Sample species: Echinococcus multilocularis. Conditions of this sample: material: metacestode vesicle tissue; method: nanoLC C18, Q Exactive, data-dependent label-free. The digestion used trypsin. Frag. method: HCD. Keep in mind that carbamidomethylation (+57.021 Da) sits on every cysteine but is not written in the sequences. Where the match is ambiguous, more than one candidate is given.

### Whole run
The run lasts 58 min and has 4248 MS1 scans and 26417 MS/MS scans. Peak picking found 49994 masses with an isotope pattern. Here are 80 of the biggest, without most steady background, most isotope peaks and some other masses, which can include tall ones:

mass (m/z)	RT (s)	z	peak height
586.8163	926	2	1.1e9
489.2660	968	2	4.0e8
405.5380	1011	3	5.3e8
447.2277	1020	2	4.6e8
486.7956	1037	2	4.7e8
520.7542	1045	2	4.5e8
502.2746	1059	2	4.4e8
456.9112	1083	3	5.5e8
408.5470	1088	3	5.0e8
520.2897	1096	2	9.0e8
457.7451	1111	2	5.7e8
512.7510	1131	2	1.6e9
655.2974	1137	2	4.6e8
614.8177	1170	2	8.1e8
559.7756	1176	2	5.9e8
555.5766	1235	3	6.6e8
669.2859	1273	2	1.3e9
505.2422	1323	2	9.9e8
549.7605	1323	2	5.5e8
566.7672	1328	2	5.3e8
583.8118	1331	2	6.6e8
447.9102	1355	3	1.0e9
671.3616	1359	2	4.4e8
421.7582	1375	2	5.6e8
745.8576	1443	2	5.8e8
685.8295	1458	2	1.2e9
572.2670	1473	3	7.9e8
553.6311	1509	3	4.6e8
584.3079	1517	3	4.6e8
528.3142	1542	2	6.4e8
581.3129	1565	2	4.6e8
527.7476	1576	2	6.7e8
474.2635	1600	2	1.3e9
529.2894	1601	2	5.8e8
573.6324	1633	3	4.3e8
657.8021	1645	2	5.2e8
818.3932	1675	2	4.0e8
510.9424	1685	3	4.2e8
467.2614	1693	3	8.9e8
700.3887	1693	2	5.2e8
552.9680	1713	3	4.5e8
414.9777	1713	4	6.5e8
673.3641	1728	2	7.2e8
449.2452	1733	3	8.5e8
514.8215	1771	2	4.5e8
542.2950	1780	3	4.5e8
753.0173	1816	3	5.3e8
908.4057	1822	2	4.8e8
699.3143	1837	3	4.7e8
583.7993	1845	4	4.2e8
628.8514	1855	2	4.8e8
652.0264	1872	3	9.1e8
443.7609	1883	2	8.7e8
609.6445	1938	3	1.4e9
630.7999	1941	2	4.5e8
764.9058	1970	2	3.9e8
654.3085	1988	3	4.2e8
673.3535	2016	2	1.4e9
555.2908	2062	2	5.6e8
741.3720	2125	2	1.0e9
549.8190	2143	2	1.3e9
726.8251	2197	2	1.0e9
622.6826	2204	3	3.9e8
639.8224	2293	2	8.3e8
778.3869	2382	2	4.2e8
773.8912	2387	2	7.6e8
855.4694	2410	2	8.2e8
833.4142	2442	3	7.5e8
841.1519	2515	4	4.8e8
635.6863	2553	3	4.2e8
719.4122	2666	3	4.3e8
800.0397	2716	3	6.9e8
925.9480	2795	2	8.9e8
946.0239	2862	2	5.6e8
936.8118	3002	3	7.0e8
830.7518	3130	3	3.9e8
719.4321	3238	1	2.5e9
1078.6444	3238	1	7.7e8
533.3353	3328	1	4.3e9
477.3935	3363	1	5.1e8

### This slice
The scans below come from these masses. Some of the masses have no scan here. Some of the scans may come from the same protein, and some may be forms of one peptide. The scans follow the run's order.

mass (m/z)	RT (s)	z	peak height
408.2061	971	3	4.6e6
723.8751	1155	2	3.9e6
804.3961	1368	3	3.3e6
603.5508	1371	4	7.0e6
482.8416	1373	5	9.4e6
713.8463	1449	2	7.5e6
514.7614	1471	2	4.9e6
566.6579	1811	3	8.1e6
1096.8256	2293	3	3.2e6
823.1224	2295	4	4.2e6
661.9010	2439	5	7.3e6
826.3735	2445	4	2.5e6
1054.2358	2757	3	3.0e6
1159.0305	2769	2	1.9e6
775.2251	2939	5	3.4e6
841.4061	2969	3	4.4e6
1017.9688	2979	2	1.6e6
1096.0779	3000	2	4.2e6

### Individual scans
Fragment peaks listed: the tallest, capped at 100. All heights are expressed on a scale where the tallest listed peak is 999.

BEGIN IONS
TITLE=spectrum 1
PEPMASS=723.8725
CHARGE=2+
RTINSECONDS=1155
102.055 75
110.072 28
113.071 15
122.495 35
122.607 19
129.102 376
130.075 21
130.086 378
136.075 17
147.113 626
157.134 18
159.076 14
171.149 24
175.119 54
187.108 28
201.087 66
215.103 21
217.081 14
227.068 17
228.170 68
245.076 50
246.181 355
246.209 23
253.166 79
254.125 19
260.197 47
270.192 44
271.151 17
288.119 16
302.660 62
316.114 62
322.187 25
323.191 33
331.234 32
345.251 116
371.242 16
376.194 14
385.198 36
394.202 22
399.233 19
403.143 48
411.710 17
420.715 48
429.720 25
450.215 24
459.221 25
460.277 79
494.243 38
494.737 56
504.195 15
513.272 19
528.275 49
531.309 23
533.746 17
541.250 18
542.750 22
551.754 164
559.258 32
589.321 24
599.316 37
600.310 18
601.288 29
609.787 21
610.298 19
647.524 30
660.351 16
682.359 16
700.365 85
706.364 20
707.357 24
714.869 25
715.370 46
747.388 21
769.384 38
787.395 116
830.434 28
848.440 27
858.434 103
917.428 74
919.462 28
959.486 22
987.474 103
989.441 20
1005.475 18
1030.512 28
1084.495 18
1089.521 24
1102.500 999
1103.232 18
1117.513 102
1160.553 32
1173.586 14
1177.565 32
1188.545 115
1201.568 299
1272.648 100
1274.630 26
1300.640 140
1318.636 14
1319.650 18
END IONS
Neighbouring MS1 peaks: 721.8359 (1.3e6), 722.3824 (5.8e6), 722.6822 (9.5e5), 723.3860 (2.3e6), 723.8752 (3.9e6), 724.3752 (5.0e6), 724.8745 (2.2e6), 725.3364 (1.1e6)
Top hit: LREEATSAEDVVK (99%)
Marked peaks:
1102.50,b10+
147.11,y1+
130.09,y1-NH3+
129.10,y1-H2O+
246.18,y2+
1201.57,b11+
551.75,b10++
1300.64,b12+
345.25,y3+
787.40,b7+
858.43,b8+
987.47,b9+
1272.65,a12+
700.37,b6+
253.17,b2-NH3+
460.28,y4+
102.06,Imm-E
228.17,y2-H2O+
201.09,int. EA
316.11,int. AED
245.08,int. ED
528.28,b4+
403.14,int. SAED
420.72,b8-H2O++
715.37,precursor-NH3++
270.19,b2+
769.38,b7-H2O+
494.24,b9++
599.32,b5+
385.20,b7-H2O++
1177.57,y11+
601.29,b11++
830.43,y8-H2O+
1030.51,y10-H2O+
187.11,int. DV-CO
848.44,y8+
714.87,precursor-H2O++
429.72,b8++
589.32,y5+
542.75,b10-H2O++
959.49,a9+
394.20,b7++
215.10,int. DV
747.39,y7+
399.23,b3+
1084.50,b10-H2O+
227.07,int. ED-H2O
288.12,int. SAE
660.35,y6+
682.36,b6-H2O+
371.24,a3+
217.08,int. ED-CO
159.08,int. SA

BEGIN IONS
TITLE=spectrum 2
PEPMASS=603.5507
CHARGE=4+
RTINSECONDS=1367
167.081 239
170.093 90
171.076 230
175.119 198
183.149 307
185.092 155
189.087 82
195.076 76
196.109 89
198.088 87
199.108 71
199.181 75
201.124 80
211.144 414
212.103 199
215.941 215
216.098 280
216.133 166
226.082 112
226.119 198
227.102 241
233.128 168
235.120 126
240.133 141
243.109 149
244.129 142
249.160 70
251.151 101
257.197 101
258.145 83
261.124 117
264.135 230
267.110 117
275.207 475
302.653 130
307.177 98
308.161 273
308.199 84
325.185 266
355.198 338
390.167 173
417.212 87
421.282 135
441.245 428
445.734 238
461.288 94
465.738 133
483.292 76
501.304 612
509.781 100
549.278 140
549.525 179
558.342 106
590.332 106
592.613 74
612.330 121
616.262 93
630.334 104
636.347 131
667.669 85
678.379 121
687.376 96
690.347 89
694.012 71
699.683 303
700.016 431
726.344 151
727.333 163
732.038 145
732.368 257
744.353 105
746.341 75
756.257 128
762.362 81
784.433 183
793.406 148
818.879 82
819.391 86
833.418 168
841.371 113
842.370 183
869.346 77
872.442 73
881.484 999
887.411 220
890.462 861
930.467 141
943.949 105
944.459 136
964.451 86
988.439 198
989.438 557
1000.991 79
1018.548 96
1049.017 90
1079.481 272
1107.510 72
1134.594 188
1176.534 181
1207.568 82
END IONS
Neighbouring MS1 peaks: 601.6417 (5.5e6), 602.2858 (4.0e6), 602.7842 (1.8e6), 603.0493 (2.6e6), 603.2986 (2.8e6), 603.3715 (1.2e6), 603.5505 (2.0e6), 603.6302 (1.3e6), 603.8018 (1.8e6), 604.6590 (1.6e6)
Top hit: AGSPPLIHEQDMDKPYEPEKK selected as M+2 (99%)
Marked peaks:
890.46,y7+
501.30,y4+
275.21,y2+
700.02,y17+++ isotope
355.20,int. PEK
699.68,y17+++
216.10,b3+
732.37,y18+++ isotope
445.73,y7++
887.41,y14++
549.53,y18++++ isotope
390.17,int. PYE
793.41,y6+
732.04,y18+++
549.28,y18++++
944.46,y15++ isotope
421.28,int. PPLI
612.33,y5-H2O+
590.33,int. PLIHE
558.34,int. PPLIH
943.95,y15++
744.35,int. PYEPEK
630.33,y5+
251.15,y4++
257.20,y2-H2O+
509.78,y8++
1018.55,y8+
461.29,int. PLIH
616.26,int. PYEPE
1049.02,y17++
198.09,b3-H2O+
308.20,int. PPL
818.88,y13++
483.29,y4-H2O+
872.44,y7-H2O+

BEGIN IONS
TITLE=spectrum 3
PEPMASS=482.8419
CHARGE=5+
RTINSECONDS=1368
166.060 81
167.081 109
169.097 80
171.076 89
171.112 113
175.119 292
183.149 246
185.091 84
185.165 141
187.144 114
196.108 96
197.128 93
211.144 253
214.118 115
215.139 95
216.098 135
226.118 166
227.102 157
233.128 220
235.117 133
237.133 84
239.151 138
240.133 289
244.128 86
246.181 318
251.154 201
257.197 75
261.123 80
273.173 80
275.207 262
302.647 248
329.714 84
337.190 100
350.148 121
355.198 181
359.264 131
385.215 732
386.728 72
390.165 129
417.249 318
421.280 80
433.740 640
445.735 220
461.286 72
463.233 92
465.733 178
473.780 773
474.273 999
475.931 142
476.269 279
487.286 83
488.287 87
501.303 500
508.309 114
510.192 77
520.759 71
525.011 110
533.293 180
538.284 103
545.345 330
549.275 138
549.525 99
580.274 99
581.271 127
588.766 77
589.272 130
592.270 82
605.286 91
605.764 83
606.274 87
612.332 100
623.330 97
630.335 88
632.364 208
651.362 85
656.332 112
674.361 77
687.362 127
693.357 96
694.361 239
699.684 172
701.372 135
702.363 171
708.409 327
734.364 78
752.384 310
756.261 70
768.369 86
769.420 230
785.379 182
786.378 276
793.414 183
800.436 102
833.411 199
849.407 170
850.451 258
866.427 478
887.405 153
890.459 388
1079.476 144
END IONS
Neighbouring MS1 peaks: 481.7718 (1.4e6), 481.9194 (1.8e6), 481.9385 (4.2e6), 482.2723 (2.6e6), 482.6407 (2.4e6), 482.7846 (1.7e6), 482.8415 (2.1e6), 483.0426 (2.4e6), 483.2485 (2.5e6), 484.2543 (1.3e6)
Top hit: AGSPPLIHEQDMDKPYEPEKK selected as M+1 (90%)
Marked peaks:
501.30,y4+
890.46,y7+
275.21,y2+
445.74,y7++
251.15,y4++
793.41,y6+
699.68,y17+++
887.41,y14++
216.10,b3+
612.33,y5-H2O+
630.34,y5+
257.20,y2-H2O+

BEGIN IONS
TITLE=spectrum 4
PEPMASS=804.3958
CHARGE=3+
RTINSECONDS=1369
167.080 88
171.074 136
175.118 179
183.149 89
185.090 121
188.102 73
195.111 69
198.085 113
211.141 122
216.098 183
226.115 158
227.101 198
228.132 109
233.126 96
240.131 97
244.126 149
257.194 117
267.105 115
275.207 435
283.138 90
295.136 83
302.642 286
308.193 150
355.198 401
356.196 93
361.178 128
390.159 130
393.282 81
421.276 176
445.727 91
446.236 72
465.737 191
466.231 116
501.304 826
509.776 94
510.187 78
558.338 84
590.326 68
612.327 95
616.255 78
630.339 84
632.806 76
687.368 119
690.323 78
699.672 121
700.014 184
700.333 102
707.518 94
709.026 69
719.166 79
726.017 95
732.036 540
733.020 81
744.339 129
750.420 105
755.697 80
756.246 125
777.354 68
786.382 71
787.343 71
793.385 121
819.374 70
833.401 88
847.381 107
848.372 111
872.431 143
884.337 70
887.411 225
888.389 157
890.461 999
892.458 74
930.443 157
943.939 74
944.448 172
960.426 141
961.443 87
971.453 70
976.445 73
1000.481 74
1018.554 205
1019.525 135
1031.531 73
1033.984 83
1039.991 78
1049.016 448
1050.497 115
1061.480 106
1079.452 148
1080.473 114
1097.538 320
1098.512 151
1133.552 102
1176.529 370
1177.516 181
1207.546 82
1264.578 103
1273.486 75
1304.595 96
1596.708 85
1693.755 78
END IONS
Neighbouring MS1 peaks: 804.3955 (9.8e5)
Top hit: AGSPPLIHEQDMDKPYEPEKK selected as M+2 (99%)
Marked peaks:
890.46,y7+
501.30,y4+
1049.02,y17++
275.21,y2+
1097.54,y18++
887.41,y14++
1018.55,y8+
216.10,b3+
421.28,int. PPLI
944.45,y15++ isotope
308.19,int. PPL
872.43,y7-H2O+
257.19,y2-H2O+
198.09,b3-H2O+
612.33,y5-H2O+
509.78,y8++
445.73,y7++
630.34,y5+
558.34,int. PPLIH
295.14,b4-H2O+
1039.99,y17-H2O++
510.19,int. HEQD
690.32,y11++
616.26,int. PYEPE
632.81,y10++
943.94,y15++
1000.48,y16++
188.10,a3+
590.33,int. PLIHE

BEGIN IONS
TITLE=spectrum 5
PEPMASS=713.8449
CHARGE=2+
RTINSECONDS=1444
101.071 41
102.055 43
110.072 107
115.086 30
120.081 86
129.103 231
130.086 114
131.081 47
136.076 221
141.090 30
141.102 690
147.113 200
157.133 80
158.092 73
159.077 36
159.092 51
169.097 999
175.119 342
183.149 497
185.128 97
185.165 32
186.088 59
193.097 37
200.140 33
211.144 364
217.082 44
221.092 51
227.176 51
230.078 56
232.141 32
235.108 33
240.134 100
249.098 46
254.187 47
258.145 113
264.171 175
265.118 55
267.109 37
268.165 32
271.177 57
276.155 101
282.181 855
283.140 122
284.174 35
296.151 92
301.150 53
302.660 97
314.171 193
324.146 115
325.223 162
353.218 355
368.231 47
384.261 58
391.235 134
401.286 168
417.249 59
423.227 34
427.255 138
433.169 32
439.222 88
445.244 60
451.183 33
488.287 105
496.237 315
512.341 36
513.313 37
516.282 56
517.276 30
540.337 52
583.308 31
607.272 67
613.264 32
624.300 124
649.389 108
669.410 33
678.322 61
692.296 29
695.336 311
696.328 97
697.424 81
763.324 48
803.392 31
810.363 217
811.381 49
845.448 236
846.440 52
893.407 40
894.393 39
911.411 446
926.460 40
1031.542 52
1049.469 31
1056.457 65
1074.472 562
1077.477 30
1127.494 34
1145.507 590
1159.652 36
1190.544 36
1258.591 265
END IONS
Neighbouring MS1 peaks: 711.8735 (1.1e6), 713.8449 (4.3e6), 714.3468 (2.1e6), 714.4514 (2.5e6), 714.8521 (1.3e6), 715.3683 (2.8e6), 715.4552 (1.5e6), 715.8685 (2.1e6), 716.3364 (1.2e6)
Top hit: APLAYTDAQGYEK (99%)
Marked peaks:
169.10,b2+
282.18,b3+
141.10,a2+
1145.51,y10+
1074.47,y9+
183.15,int. PL-CO
911.41,y8+
211.14,int. PL
353.22,b4+
496.24,y4+
695.34,y6+
1258.59,y11+
129.10,y1-H2O+
136.08,Imm-Y
810.36,y7+
147.11,y1+
264.17,b3-H2O+
325.22,a4+
624.30,y5+
130.09,y1-NH3+
258.15,y2-H2O+
488.29,a5+
276.16,y2+
185.13,int. LA
439.22,y3+
157.13,int. LA-CO
158.09,int. QG-CO
607.27,y5-NH3+
1056.46,y9-H2O+
678.32,y12++
445.24,int. PLAY
186.09,int. QG
516.28,b5+
265.12,int. YT
221.09,int. GY
254.19,a3+
217.08,int. TD
102.06,Imm-E
101.07,Imm-Q
893.41,y8-H2O+
193.10,int. GY-CO
1127.49,y10-H2O+
235.11,int. AY
451.18,int. AYTD
803.39,b8+

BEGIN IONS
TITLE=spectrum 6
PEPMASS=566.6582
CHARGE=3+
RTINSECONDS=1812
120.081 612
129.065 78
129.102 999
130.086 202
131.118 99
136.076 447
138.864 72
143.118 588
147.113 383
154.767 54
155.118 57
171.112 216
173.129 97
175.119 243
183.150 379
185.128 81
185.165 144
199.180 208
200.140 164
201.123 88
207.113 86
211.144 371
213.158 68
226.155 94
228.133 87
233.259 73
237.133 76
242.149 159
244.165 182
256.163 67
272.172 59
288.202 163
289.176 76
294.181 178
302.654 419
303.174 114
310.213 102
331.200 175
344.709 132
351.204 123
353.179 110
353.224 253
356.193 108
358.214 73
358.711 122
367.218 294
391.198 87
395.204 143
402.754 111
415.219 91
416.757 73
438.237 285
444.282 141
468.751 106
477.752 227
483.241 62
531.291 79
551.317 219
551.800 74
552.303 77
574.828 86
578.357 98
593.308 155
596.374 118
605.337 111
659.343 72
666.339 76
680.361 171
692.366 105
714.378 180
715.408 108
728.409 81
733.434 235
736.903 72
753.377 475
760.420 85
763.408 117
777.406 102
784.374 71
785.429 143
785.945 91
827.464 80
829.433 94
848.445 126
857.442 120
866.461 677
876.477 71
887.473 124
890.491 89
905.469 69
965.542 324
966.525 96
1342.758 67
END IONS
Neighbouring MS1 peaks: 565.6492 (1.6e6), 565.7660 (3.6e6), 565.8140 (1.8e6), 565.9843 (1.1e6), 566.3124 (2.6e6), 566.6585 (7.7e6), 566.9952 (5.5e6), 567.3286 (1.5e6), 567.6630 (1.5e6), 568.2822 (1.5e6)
Top hit: KPLVGTHVISDISGFK (99%)
Marked peaks:
129.10,y1-H2O+
866.46,y8+
120.08,Imm-F
753.38,y7+
147.11,y1+
211.14,b4-NH3++
965.54,y9+
367.22,b7++
438.24,y4+
733.43,b7+
551.32,y5+
130.09,y1-NH3+
294.18,y2+
680.36,y13++
593.31,y11-H2O++
785.43,y15++
395.20,int. VGTH
848.45,y8-H2O+
351.20,y3+
358.71,b7-NH3++
596.37,b6+
605.34,int. PLVGTH
310.21,int. PLV
578.36,b6-H2O+
226.16,b2+
415.22,int. VISD
728.41,y14-NH3++
552.30,y10++ isotope
666.34,y6+
551.80,y10++
416.76,b8++
358.21,b7-H2O++
736.90,y14++

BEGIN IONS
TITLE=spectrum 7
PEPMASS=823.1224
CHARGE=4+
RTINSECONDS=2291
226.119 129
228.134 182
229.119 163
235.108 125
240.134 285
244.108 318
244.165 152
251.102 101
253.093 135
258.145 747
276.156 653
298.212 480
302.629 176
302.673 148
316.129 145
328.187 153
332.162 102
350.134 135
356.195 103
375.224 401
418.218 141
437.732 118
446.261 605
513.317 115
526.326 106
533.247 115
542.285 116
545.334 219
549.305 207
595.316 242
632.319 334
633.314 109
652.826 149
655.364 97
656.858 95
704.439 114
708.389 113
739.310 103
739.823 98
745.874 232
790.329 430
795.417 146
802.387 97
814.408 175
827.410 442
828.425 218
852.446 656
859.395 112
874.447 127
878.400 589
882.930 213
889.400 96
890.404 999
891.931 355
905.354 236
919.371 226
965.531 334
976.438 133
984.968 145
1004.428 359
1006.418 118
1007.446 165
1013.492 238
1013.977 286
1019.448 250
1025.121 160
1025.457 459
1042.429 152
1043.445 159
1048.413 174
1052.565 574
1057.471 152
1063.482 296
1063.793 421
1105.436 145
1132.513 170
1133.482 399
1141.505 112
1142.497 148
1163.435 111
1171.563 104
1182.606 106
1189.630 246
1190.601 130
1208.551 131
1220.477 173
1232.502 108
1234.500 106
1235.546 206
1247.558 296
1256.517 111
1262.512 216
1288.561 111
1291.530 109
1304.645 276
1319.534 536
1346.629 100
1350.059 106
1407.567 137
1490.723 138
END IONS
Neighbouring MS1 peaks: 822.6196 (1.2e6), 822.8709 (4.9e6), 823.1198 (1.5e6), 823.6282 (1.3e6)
Top hit: VDFNRPCDEEGWEYSVDHSIGSYVAVEK selected as M+2 (99%)
Marked peaks:
890.40,b7+ isotope
258.15,y2-H2O+
852.45,y8+
276.16,y2+
446.26,y4+
1052.57,y10+
1319.53,b11+
1025.46,y26+++ isotope
827.41,y15++
375.22,y3+
1133.48,b9+
1004.43,b8+
891.93,y16++
632.32,b5+
965.53,y9+
244.11,int. GW
1063.48,y27+++
1304.65,y12+
1189.63,y11+
595.32,y11++
1013.49,y18++
745.87,y14++
545.33,y5+
1262.51,b10+
882.93,y16-H2O++
229.12,int. VE
1025.12,y26+++
652.83,y12++
795.42,y7+
316.13,int. WE
984.97,y17++
418.22,y8-NH3++
1490.72,y14+
253.09,int. DH
976.44,a8+
533.25,int. DFNR
708.39,y6+
251.10,int. YS
889.40,b7+

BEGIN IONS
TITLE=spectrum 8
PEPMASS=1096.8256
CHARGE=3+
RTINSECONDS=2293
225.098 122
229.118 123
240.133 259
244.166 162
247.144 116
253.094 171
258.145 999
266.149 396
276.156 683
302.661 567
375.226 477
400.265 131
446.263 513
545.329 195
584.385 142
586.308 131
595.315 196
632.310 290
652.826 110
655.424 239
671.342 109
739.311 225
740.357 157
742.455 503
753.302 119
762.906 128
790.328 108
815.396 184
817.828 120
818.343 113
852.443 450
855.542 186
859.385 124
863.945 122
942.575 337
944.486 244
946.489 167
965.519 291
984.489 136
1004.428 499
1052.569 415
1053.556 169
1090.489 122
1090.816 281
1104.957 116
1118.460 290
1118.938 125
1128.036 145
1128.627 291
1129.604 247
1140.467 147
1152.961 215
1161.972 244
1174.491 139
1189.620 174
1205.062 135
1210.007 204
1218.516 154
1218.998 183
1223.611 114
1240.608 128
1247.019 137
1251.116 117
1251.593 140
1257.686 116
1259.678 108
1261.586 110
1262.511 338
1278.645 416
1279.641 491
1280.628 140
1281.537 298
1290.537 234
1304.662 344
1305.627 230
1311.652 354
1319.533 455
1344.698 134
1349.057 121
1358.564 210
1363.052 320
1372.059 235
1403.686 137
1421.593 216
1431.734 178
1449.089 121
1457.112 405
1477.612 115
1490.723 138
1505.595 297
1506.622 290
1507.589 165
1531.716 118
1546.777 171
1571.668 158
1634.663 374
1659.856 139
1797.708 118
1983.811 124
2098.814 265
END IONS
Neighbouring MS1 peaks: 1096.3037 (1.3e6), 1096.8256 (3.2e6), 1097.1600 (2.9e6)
Top hit: VDFNRPCDEEGWEYSVDHSIGSYVAVEK selected as M+1 (99%)
Marked peaks:
258.15,y2-H2O+
276.16,y2+
446.26,y4+
1004.43,b8+
375.23,y3+
1319.53,b11+
852.44,y8+
1052.57,y10+
1457.11,b25++
1634.66,b13+
1304.66,y12+
1262.51,b10+
1363.05,b23-H2O++
1281.54,b22-H2O++
1505.60,b12+
965.52,y9+
632.31,b5+
1118.46,b18++
1090.82,precursor-NH3+++
2098.81,b17+
1161.97,b19++
1372.06,b23++
1290.54,b22++
1421.59,b24++
1152.96,b19-H2O++
1210.01,b20-NH3++
595.32,y11++
545.33,y5+
1189.62,y11+
253.09,int. DH
1218.52,b20++
1490.72,y14+
1247.02,b21++
586.31,y11-H2O++
1983.81,b16+
229.12,int. VE
225.10,int. HS
1090.49,precursor-H2O+++
817.83,b13++
753.30,b12++
1797.71,b14+
1477.61,a12+
652.83,y12++

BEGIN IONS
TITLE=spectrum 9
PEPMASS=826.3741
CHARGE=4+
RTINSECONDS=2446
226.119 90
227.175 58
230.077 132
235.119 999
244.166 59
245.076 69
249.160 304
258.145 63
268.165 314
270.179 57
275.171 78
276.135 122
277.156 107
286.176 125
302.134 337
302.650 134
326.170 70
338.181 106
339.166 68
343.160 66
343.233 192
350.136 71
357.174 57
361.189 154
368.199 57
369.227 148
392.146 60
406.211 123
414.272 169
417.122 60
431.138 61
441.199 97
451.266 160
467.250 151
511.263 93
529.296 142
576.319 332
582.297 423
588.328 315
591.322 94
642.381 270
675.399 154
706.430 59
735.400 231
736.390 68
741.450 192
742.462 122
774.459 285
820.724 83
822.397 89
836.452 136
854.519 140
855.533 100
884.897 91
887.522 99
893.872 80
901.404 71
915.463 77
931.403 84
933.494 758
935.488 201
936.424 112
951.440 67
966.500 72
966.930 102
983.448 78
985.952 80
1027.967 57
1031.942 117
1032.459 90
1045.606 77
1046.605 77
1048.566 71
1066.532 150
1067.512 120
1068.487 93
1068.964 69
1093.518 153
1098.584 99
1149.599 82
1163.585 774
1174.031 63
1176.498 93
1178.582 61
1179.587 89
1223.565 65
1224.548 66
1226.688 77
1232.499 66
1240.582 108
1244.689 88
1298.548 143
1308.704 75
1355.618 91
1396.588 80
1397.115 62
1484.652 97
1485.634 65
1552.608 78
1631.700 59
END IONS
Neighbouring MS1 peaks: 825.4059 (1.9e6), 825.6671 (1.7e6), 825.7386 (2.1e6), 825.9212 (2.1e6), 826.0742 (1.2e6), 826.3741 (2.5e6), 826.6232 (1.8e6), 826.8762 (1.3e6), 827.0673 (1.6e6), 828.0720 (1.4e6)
Top hit: YLPHPVEDSEGFYHFEDFCPTFHLYR (99%)
Marked peaks:
933.49,y7+
588.33,y4+
249.16,a2+
735.40,y5+
451.27,y3+
1093.52,y8+
467.25,y7++
1298.55,y20++
836.45,y6+
1031.94,b17++
1240.58,y9+
277.16,b2+
338.18,y2+
441.20,int. PVED
1484.65,y11+
1068.49,y16++
511.26,b4+
1176.50,y18++
884.90,y13++
1355.62,y10+
931.40,y22+++
1396.59,y22++
326.17,int. PVE
951.44,b8+
1224.55,b11+
1223.57,y9-NH3+
392.15,int. FED
1631.70,y12+
368.20,y5++

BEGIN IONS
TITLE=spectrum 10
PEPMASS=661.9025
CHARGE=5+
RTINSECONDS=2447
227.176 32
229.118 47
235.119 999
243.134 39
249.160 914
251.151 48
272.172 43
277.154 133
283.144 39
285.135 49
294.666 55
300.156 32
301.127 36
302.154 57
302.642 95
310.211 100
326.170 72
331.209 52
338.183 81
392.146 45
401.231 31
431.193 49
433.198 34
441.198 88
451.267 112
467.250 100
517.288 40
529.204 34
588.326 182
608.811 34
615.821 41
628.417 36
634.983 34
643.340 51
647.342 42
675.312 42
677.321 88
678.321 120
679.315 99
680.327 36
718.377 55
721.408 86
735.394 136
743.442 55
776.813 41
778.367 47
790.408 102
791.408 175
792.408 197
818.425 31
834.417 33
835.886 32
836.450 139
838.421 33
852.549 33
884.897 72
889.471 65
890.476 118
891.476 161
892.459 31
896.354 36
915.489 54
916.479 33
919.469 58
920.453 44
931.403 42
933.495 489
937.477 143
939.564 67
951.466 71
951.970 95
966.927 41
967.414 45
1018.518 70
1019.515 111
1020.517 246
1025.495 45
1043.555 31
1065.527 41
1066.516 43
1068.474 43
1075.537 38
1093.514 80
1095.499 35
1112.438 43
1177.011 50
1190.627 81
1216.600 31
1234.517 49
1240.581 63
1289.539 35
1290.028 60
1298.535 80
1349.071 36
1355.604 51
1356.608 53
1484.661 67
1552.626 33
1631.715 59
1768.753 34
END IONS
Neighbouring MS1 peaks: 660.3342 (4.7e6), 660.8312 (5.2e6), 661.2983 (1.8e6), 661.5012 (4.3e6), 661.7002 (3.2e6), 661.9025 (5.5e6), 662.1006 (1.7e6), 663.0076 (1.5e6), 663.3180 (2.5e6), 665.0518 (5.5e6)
Top hit: YLPHPVEDSEGFYHFEDFCPTFHLYR selected as M+3 (99%)
Marked peaks:
249.16,a2+
933.50,y7+
588.33,y4+
836.45,y6+
735.39,y5+
277.15,b2+
678.32,y10++
451.27,y3+
467.25,y7++
677.32,b12-H2O++
441.20,int. PVED
338.18,y2+
1093.51,y8+
1298.54,y20++
326.17,int. PVE
884.90,y13++
951.47,b8+
1484.66,y11+
1240.58,y9+
1290.03,y20-NH3++
1631.72,y12+
294.67,y4++
718.38,y5-NH3+
915.49,y7-H2O+
1356.61,y10+ isotope
1355.60,y10+
392.15,int. FED
1068.47,y16++
675.31,int. PHPVED
931.40,y22+++
1349.07,b22-H2O++
1289.54,y20-H2O++
529.20,int. HFED
916.48,y7-NH3+
818.43,b7-H2O+

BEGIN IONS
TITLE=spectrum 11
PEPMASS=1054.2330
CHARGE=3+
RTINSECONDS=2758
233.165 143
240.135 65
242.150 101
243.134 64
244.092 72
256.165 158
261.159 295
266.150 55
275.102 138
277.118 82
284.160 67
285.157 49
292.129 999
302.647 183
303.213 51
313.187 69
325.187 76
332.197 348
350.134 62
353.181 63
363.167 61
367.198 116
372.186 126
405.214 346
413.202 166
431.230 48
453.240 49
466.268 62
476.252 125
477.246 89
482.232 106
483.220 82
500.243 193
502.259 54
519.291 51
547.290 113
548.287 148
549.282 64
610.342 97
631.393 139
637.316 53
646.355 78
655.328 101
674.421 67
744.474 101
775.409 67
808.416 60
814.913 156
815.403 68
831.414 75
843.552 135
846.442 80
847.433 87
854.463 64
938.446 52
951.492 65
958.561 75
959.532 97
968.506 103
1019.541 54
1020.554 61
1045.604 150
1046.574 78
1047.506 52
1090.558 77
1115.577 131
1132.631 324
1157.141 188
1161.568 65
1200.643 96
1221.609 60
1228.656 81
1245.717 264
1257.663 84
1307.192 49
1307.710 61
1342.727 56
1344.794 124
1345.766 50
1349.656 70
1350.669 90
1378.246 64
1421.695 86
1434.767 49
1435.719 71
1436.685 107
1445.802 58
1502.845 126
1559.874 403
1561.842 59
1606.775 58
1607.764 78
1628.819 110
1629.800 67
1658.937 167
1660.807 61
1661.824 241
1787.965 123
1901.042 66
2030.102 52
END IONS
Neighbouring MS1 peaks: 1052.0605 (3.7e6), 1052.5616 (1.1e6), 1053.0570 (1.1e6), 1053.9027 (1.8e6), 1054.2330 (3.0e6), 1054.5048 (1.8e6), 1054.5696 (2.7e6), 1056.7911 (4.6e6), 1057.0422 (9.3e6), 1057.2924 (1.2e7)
Top hit: YQLAAVNSPSVEIEVGGTVLSSDVITNLKR selected as M+1 (99%)
Marked peaks:
292.13,b2+
1559.87,y15+
405.21,b3+
1132.63,y10+
1245.72,y11+
1157.14,y22++
1658.94,y16+
413.20,int. PSVE
256.17,int. LAA
1045.60,y9+
631.39,y5+
275.10,b2-NH3+
843.55,y7+
372.19,int. AVNS
1502.85,y14+
476.25,b4+
1344.79,y12+
1787.97,y17+
547.29,b5+
744.47,y6+
655.33,int. PSVEIE
242.15,int. QL
1200.64,y23++
847.43,b8+
1257.66,y24++
646.36,b6+
958.56,y8+
313.19,int. QLA
284.16,int. PSV
1901.04,y18+
1378.25,y27++
243.13,int. EI
1342.73,y26++
266.15,int. PSV-H2O
2030.10,y19+
519.29,a5+
303.21,y2+
1434.77,y28++
285.16,int. AVN
1307.19,y25++

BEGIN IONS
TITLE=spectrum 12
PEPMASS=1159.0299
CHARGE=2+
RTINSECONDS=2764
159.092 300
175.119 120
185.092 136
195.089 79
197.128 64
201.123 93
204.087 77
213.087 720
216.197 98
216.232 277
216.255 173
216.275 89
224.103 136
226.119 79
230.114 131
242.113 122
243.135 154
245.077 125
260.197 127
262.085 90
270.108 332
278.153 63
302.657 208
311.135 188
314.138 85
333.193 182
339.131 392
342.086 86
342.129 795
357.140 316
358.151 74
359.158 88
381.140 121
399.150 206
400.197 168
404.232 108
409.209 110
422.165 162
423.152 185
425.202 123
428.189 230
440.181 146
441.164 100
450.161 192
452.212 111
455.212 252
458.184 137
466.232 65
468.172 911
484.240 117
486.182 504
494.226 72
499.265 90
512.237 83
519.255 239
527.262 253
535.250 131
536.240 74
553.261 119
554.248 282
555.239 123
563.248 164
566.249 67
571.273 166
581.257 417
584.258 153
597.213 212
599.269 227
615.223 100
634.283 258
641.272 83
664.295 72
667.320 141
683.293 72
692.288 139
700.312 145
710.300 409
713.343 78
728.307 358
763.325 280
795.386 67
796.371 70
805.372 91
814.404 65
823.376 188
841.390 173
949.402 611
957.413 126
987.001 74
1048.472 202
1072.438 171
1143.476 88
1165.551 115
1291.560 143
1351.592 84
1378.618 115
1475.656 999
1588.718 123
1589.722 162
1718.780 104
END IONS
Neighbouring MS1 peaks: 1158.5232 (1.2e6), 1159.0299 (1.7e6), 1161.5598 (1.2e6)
Top hit: SGPDEIELPSGWVWEDDAWK selected as M+1 (99%)
Marked peaks:
1475.66,y12+
468.17,b5-H2O+
342.13,int. PDE
213.09,int. PD
949.40,y7+
486.18,b5+
581.26,b6-H2O+
710.30,b7-H2O+
339.13,b4-H2O+
728.31,b7+
270.11,int. GPD
357.14,b4+
159.09,Imm-W
763.33,y6+
634.28,y5+
527.26,int. PSGWV
455.21,int. PDEI
519.26,y4+
428.19,int. PSGW
599.27,b6+
399.15,int. GPDE
1048.47,y8+
823.38,b8-H2O+
333.19,y2+
841.39,b8+
571.27,a6+
1589.72,y13+ isotope
243.14,int. EI
584.26,int. PDEIE
700.31,a7+
1291.56,y10+
458.18,a5+
185.09,int. PS
224.10,b3-H2O+
245.08,int. DE
1588.72,y13+
242.11,b3+
1378.62,y11+
404.23,y3+
713.34,int. PSGWVW

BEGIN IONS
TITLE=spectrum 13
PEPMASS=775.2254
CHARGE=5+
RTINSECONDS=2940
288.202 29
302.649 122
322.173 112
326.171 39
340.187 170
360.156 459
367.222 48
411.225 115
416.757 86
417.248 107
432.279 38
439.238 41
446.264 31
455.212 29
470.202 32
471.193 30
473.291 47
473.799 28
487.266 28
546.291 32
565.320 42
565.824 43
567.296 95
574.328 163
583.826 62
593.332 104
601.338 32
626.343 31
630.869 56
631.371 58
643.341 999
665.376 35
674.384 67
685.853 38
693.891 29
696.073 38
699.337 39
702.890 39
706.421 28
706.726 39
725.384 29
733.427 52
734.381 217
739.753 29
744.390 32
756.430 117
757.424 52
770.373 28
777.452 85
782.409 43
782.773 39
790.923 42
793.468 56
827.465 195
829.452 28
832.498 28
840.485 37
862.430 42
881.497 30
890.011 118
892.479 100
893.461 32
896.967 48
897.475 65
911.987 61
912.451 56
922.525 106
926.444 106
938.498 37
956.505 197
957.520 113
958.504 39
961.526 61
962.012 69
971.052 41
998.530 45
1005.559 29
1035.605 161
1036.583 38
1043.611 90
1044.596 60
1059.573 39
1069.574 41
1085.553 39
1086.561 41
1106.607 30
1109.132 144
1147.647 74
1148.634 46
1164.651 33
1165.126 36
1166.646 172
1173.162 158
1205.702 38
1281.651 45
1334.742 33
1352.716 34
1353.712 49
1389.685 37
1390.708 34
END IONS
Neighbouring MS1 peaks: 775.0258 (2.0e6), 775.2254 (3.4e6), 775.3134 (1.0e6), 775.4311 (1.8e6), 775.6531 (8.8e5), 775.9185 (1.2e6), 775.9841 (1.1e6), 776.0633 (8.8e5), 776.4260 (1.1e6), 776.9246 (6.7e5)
Top hit: KPLVGTHVISDISGFKVPPLMQPFDPLEAIPELER selected as M+2 (98%)
Marked peaks:
643.34,y5+
360.16,int. PFD
956.51,y8+
827.47,y7+
1166.65,y10+
340.19,int. PLE
574.33,b11++
1173.16,b22++
1109.13,b21++
890.01,b17++
756.43,y6+
411.23,int. PLEA
322.17,y5++
417.25,y3+
567.30,int. PPLMQ
1043.61,b20++
416.76,b8++
1147.65,b11+
674.38,b13++
583.83,y10++
631.37,b12++ isotope
630.87,b12++
733.43,b7+
1353.71,y24-NH3++
367.22,b7++
473.29,b9++
1148.63,y10-H2O+
1281.65,y11+
565.82,b11-NH3++
565.32,b11-H2O++
1069.57,y9+
439.24,int. PPLM
699.34,int. PFDPLE
326.17,int. DPL
702.89,b14++
696.07,b20+++
938.50,y8-H2O+
840.49,b16++
665.38,b13-H2O++
1352.72,b25++
1164.65,b22-NH3++
546.29,y4+
881.50,b17-NH3++
455.21,int. DPLE
693.89,b14-H2O++
739.75,b21+++
832.50,b8+

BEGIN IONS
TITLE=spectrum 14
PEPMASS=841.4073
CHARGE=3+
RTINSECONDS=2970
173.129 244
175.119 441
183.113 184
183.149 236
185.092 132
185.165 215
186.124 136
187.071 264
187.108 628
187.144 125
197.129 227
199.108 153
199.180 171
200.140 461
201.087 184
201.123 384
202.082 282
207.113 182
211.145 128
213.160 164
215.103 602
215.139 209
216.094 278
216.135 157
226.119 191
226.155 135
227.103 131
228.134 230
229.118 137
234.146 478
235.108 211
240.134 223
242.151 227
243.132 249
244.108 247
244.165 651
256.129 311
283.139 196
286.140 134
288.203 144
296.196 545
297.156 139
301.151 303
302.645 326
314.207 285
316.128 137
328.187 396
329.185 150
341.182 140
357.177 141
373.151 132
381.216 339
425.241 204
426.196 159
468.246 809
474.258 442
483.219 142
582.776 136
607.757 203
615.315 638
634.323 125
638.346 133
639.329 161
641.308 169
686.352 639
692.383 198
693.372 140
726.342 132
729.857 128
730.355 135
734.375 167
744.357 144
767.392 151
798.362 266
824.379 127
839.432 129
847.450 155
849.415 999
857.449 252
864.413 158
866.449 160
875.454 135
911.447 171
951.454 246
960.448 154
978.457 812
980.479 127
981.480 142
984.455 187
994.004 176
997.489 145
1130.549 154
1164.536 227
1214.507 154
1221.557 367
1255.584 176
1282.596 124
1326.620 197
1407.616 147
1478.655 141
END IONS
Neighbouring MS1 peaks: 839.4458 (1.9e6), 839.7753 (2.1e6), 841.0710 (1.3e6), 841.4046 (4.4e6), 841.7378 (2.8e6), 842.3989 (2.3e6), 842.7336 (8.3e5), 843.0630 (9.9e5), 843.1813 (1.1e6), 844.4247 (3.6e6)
Top hit: LSLLESMTPAAGEGWEYAFSFSK selected as M+1 (99%)
Marked peaks:
849.42,y7+
978.46,y8+
468.25,y4+
686.35,y6+
615.32,y5+
296.20,b3-H2O+
234.15,y2+
201.12,b2+
1221.56,y10+
381.22,y3+
314.21,b3+
857.45,b8-H2O+
173.13,a2+
1164.54,y9+
240.13,int. PAA
183.11,b2-H2O+
426.20,int. PAAGE
216.14,y2-H2O+
960.45,y8-H2O+
1407.62,y12+
483.22,int. PAAGEG
1478.66,y13+
341.18,int. TPAA
297.16,int. PAAG
582.78,y9++
875.45,b8+
373.15,int. EGW

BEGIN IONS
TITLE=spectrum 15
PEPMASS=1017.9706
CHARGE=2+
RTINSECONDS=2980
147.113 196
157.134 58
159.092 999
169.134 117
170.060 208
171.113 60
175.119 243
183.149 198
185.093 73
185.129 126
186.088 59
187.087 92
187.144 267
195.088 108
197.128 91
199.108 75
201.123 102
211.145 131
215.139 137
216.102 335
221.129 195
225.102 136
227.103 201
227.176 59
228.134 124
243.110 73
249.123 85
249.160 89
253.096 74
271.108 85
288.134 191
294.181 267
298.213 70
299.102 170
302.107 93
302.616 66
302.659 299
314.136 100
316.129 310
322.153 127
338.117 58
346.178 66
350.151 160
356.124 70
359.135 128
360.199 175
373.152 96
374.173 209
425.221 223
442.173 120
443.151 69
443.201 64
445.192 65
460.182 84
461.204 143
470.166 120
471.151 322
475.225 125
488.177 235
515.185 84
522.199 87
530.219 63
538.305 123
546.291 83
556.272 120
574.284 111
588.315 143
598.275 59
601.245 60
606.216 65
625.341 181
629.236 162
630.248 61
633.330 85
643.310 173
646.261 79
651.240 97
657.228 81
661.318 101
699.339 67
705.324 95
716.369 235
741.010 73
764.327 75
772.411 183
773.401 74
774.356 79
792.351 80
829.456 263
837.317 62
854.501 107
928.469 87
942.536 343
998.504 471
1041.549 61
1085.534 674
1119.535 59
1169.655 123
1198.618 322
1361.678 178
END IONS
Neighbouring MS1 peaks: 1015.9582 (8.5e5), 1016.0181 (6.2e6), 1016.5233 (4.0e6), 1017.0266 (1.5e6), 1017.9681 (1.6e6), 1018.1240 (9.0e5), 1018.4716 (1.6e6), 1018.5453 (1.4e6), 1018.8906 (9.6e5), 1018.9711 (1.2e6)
Top hit: WEGDWYISPEFSLMFK (99%)
Marked peaks:
159.09,Imm-W
1085.53,y9+
998.50,y8+
1198.62,y10+
316.13,b2+
294.18,y2+
488.18,b4+
425.22,y3+
374.17,int. PEF
147.11,y1+
288.13,a2+
772.41,y6+
625.34,y5+
1361.68,y11+
461.20,int. SPEF
359.14,int. GDW
538.31,y4+
470.17,b4-H2O+
574.28,int. PEFSL
314.14,int. SPE
373.15,b3+
705.32,int. PEFSLM
522.20,int. GDWY
460.18,a4+
837.32,b6+

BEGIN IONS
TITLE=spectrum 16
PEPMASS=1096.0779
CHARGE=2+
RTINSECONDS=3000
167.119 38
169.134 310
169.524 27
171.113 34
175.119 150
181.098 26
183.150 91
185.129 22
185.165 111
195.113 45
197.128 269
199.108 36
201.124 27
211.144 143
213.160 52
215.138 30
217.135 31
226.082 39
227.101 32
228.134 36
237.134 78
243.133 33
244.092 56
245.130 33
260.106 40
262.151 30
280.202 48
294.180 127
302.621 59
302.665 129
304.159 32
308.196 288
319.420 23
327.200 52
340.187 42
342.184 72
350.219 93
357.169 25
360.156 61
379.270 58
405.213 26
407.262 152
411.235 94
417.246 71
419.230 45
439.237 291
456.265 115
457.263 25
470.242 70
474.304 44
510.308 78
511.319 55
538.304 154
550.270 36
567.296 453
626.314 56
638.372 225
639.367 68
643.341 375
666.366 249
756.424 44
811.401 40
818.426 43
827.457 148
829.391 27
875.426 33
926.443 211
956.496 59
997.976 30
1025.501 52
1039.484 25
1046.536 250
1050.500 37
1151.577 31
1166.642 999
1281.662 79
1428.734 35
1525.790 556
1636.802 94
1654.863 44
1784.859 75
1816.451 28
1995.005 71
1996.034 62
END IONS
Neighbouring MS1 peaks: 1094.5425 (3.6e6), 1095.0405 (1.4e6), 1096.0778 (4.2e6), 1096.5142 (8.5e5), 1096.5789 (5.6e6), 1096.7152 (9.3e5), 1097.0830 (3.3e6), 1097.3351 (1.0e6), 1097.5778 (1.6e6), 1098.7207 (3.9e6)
Top hit: VPPLMQPFDPLEAIPELER (99%)
Marked peaks:
1166.64,y10+
1525.79,y13+
567.30,int. PPLMQ
643.34,y5+
169.13,a2+
439.24,int. PPLM
308.20,int. PPL
197.13,b2+
1046.54,y18++
666.37,b6+
538.30,b5+
407.26,b4+
175.12,y1+
827.46,y7+
211.14,int. PL
294.18,b3+
1636.80,y14-NH3+
183.15,int. PL-CO
1281.66,y11+
510.31,a5+
1784.86,y15+
342.18,int. PLM
1995.01,y17+
417.25,y3+
470.24,int. PLMQ
360.16,int. PFD
956.50,y8+
379.27,a4+
626.31,y5-NH3+
1025.50,b9+
195.11,int. PP
756.42,y6+
818.43,y14-H2O++
340.19,int. PLE
260.11,int. MQ
167.12,int. PP-CO
199.11,int. PE-CO
1428.73,y12+
243.13,int. LE
245.13,int. LM
227.10,int. PE
304.16,y2+
217.14,int. LM-CO
215.14,int. LE-CO
185.13,int. AI

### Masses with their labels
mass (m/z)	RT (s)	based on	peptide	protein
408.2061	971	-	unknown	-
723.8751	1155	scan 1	LREEATSAEDVVK	Myoferlin (A0A068YBK7)
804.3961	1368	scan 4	AGSPPLIHEQDMDKPYEPEKK selected as M+2	Myoferlin (A0A068YBK7)
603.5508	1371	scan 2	AGSPPLIHEQDMDKPYEPEKK selected as M+2	Myoferlin (A0A068YBK7)
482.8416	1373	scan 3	AGSPPLIHEQDMDKPYEPEKK selected as M+1	Myoferlin (A0A068YBK7)
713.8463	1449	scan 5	APLAYTDAQGYEK	Myoferlin (A0A068YBK7)
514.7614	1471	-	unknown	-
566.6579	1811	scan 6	KPLVGTHVISDISGFK	Myoferlin (A0A068YBK7)
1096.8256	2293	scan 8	VDFNRPCDEEGWEYSVDHSIGSYVAVEK selected as M+1	Myoferlin (A0A068YBK7)
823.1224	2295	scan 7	VDFNRPCDEEGWEYSVDHSIGSYVAVEK selected as M+2	Myoferlin (A0A068YBK7)
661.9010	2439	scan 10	YLPHPVEDSEGFYHFEDFCPTFHLYR selected as M+3	Myoferlin (A0A068YBK7)
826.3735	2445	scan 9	YLPHPVEDSEGFYHFEDFCPTFHLYR	Myoferlin (A0A068YBK7)
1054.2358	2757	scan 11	YQLAAVNSPSVEIEVGGTVLSSDVITNLKR selected as M+1	Myoferlin (A0A068YBK7)
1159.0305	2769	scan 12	SGPDEIELPSGWVWEDDAWK selected as M+1	Myoferlin (A0A068YBK7)
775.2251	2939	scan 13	KPLVGTHVISDISGFKVPPLMQPFDPLEAIPELER selected as M+2	Myoferlin (A0A068YBK7)
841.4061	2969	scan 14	LSLLESMTPAAGEGWEYAFSFSK selected as M+1	Myoferlin (A0A068YBK7)
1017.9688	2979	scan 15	WEGDWYISPEFSLMFK	Myoferlin (A0A068YBK7)
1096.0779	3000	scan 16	VPPLMQPFDPLEAIPELER	Myoferlin (A0A068YBK7)

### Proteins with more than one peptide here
- Scans 1, 2, 3, 4, 5, 6, 7, 8, 9, 10, 11, 12, 13, 14, 15 and 16: 12 peptides of Myoferlin (EmuJ_000825200, A0A068YBK7). These scans cover residues 710-722, 882-897, 924-984, 1024-1046, 1290-1319, 1357-1412 and 1457-1482 of its 2038 residues.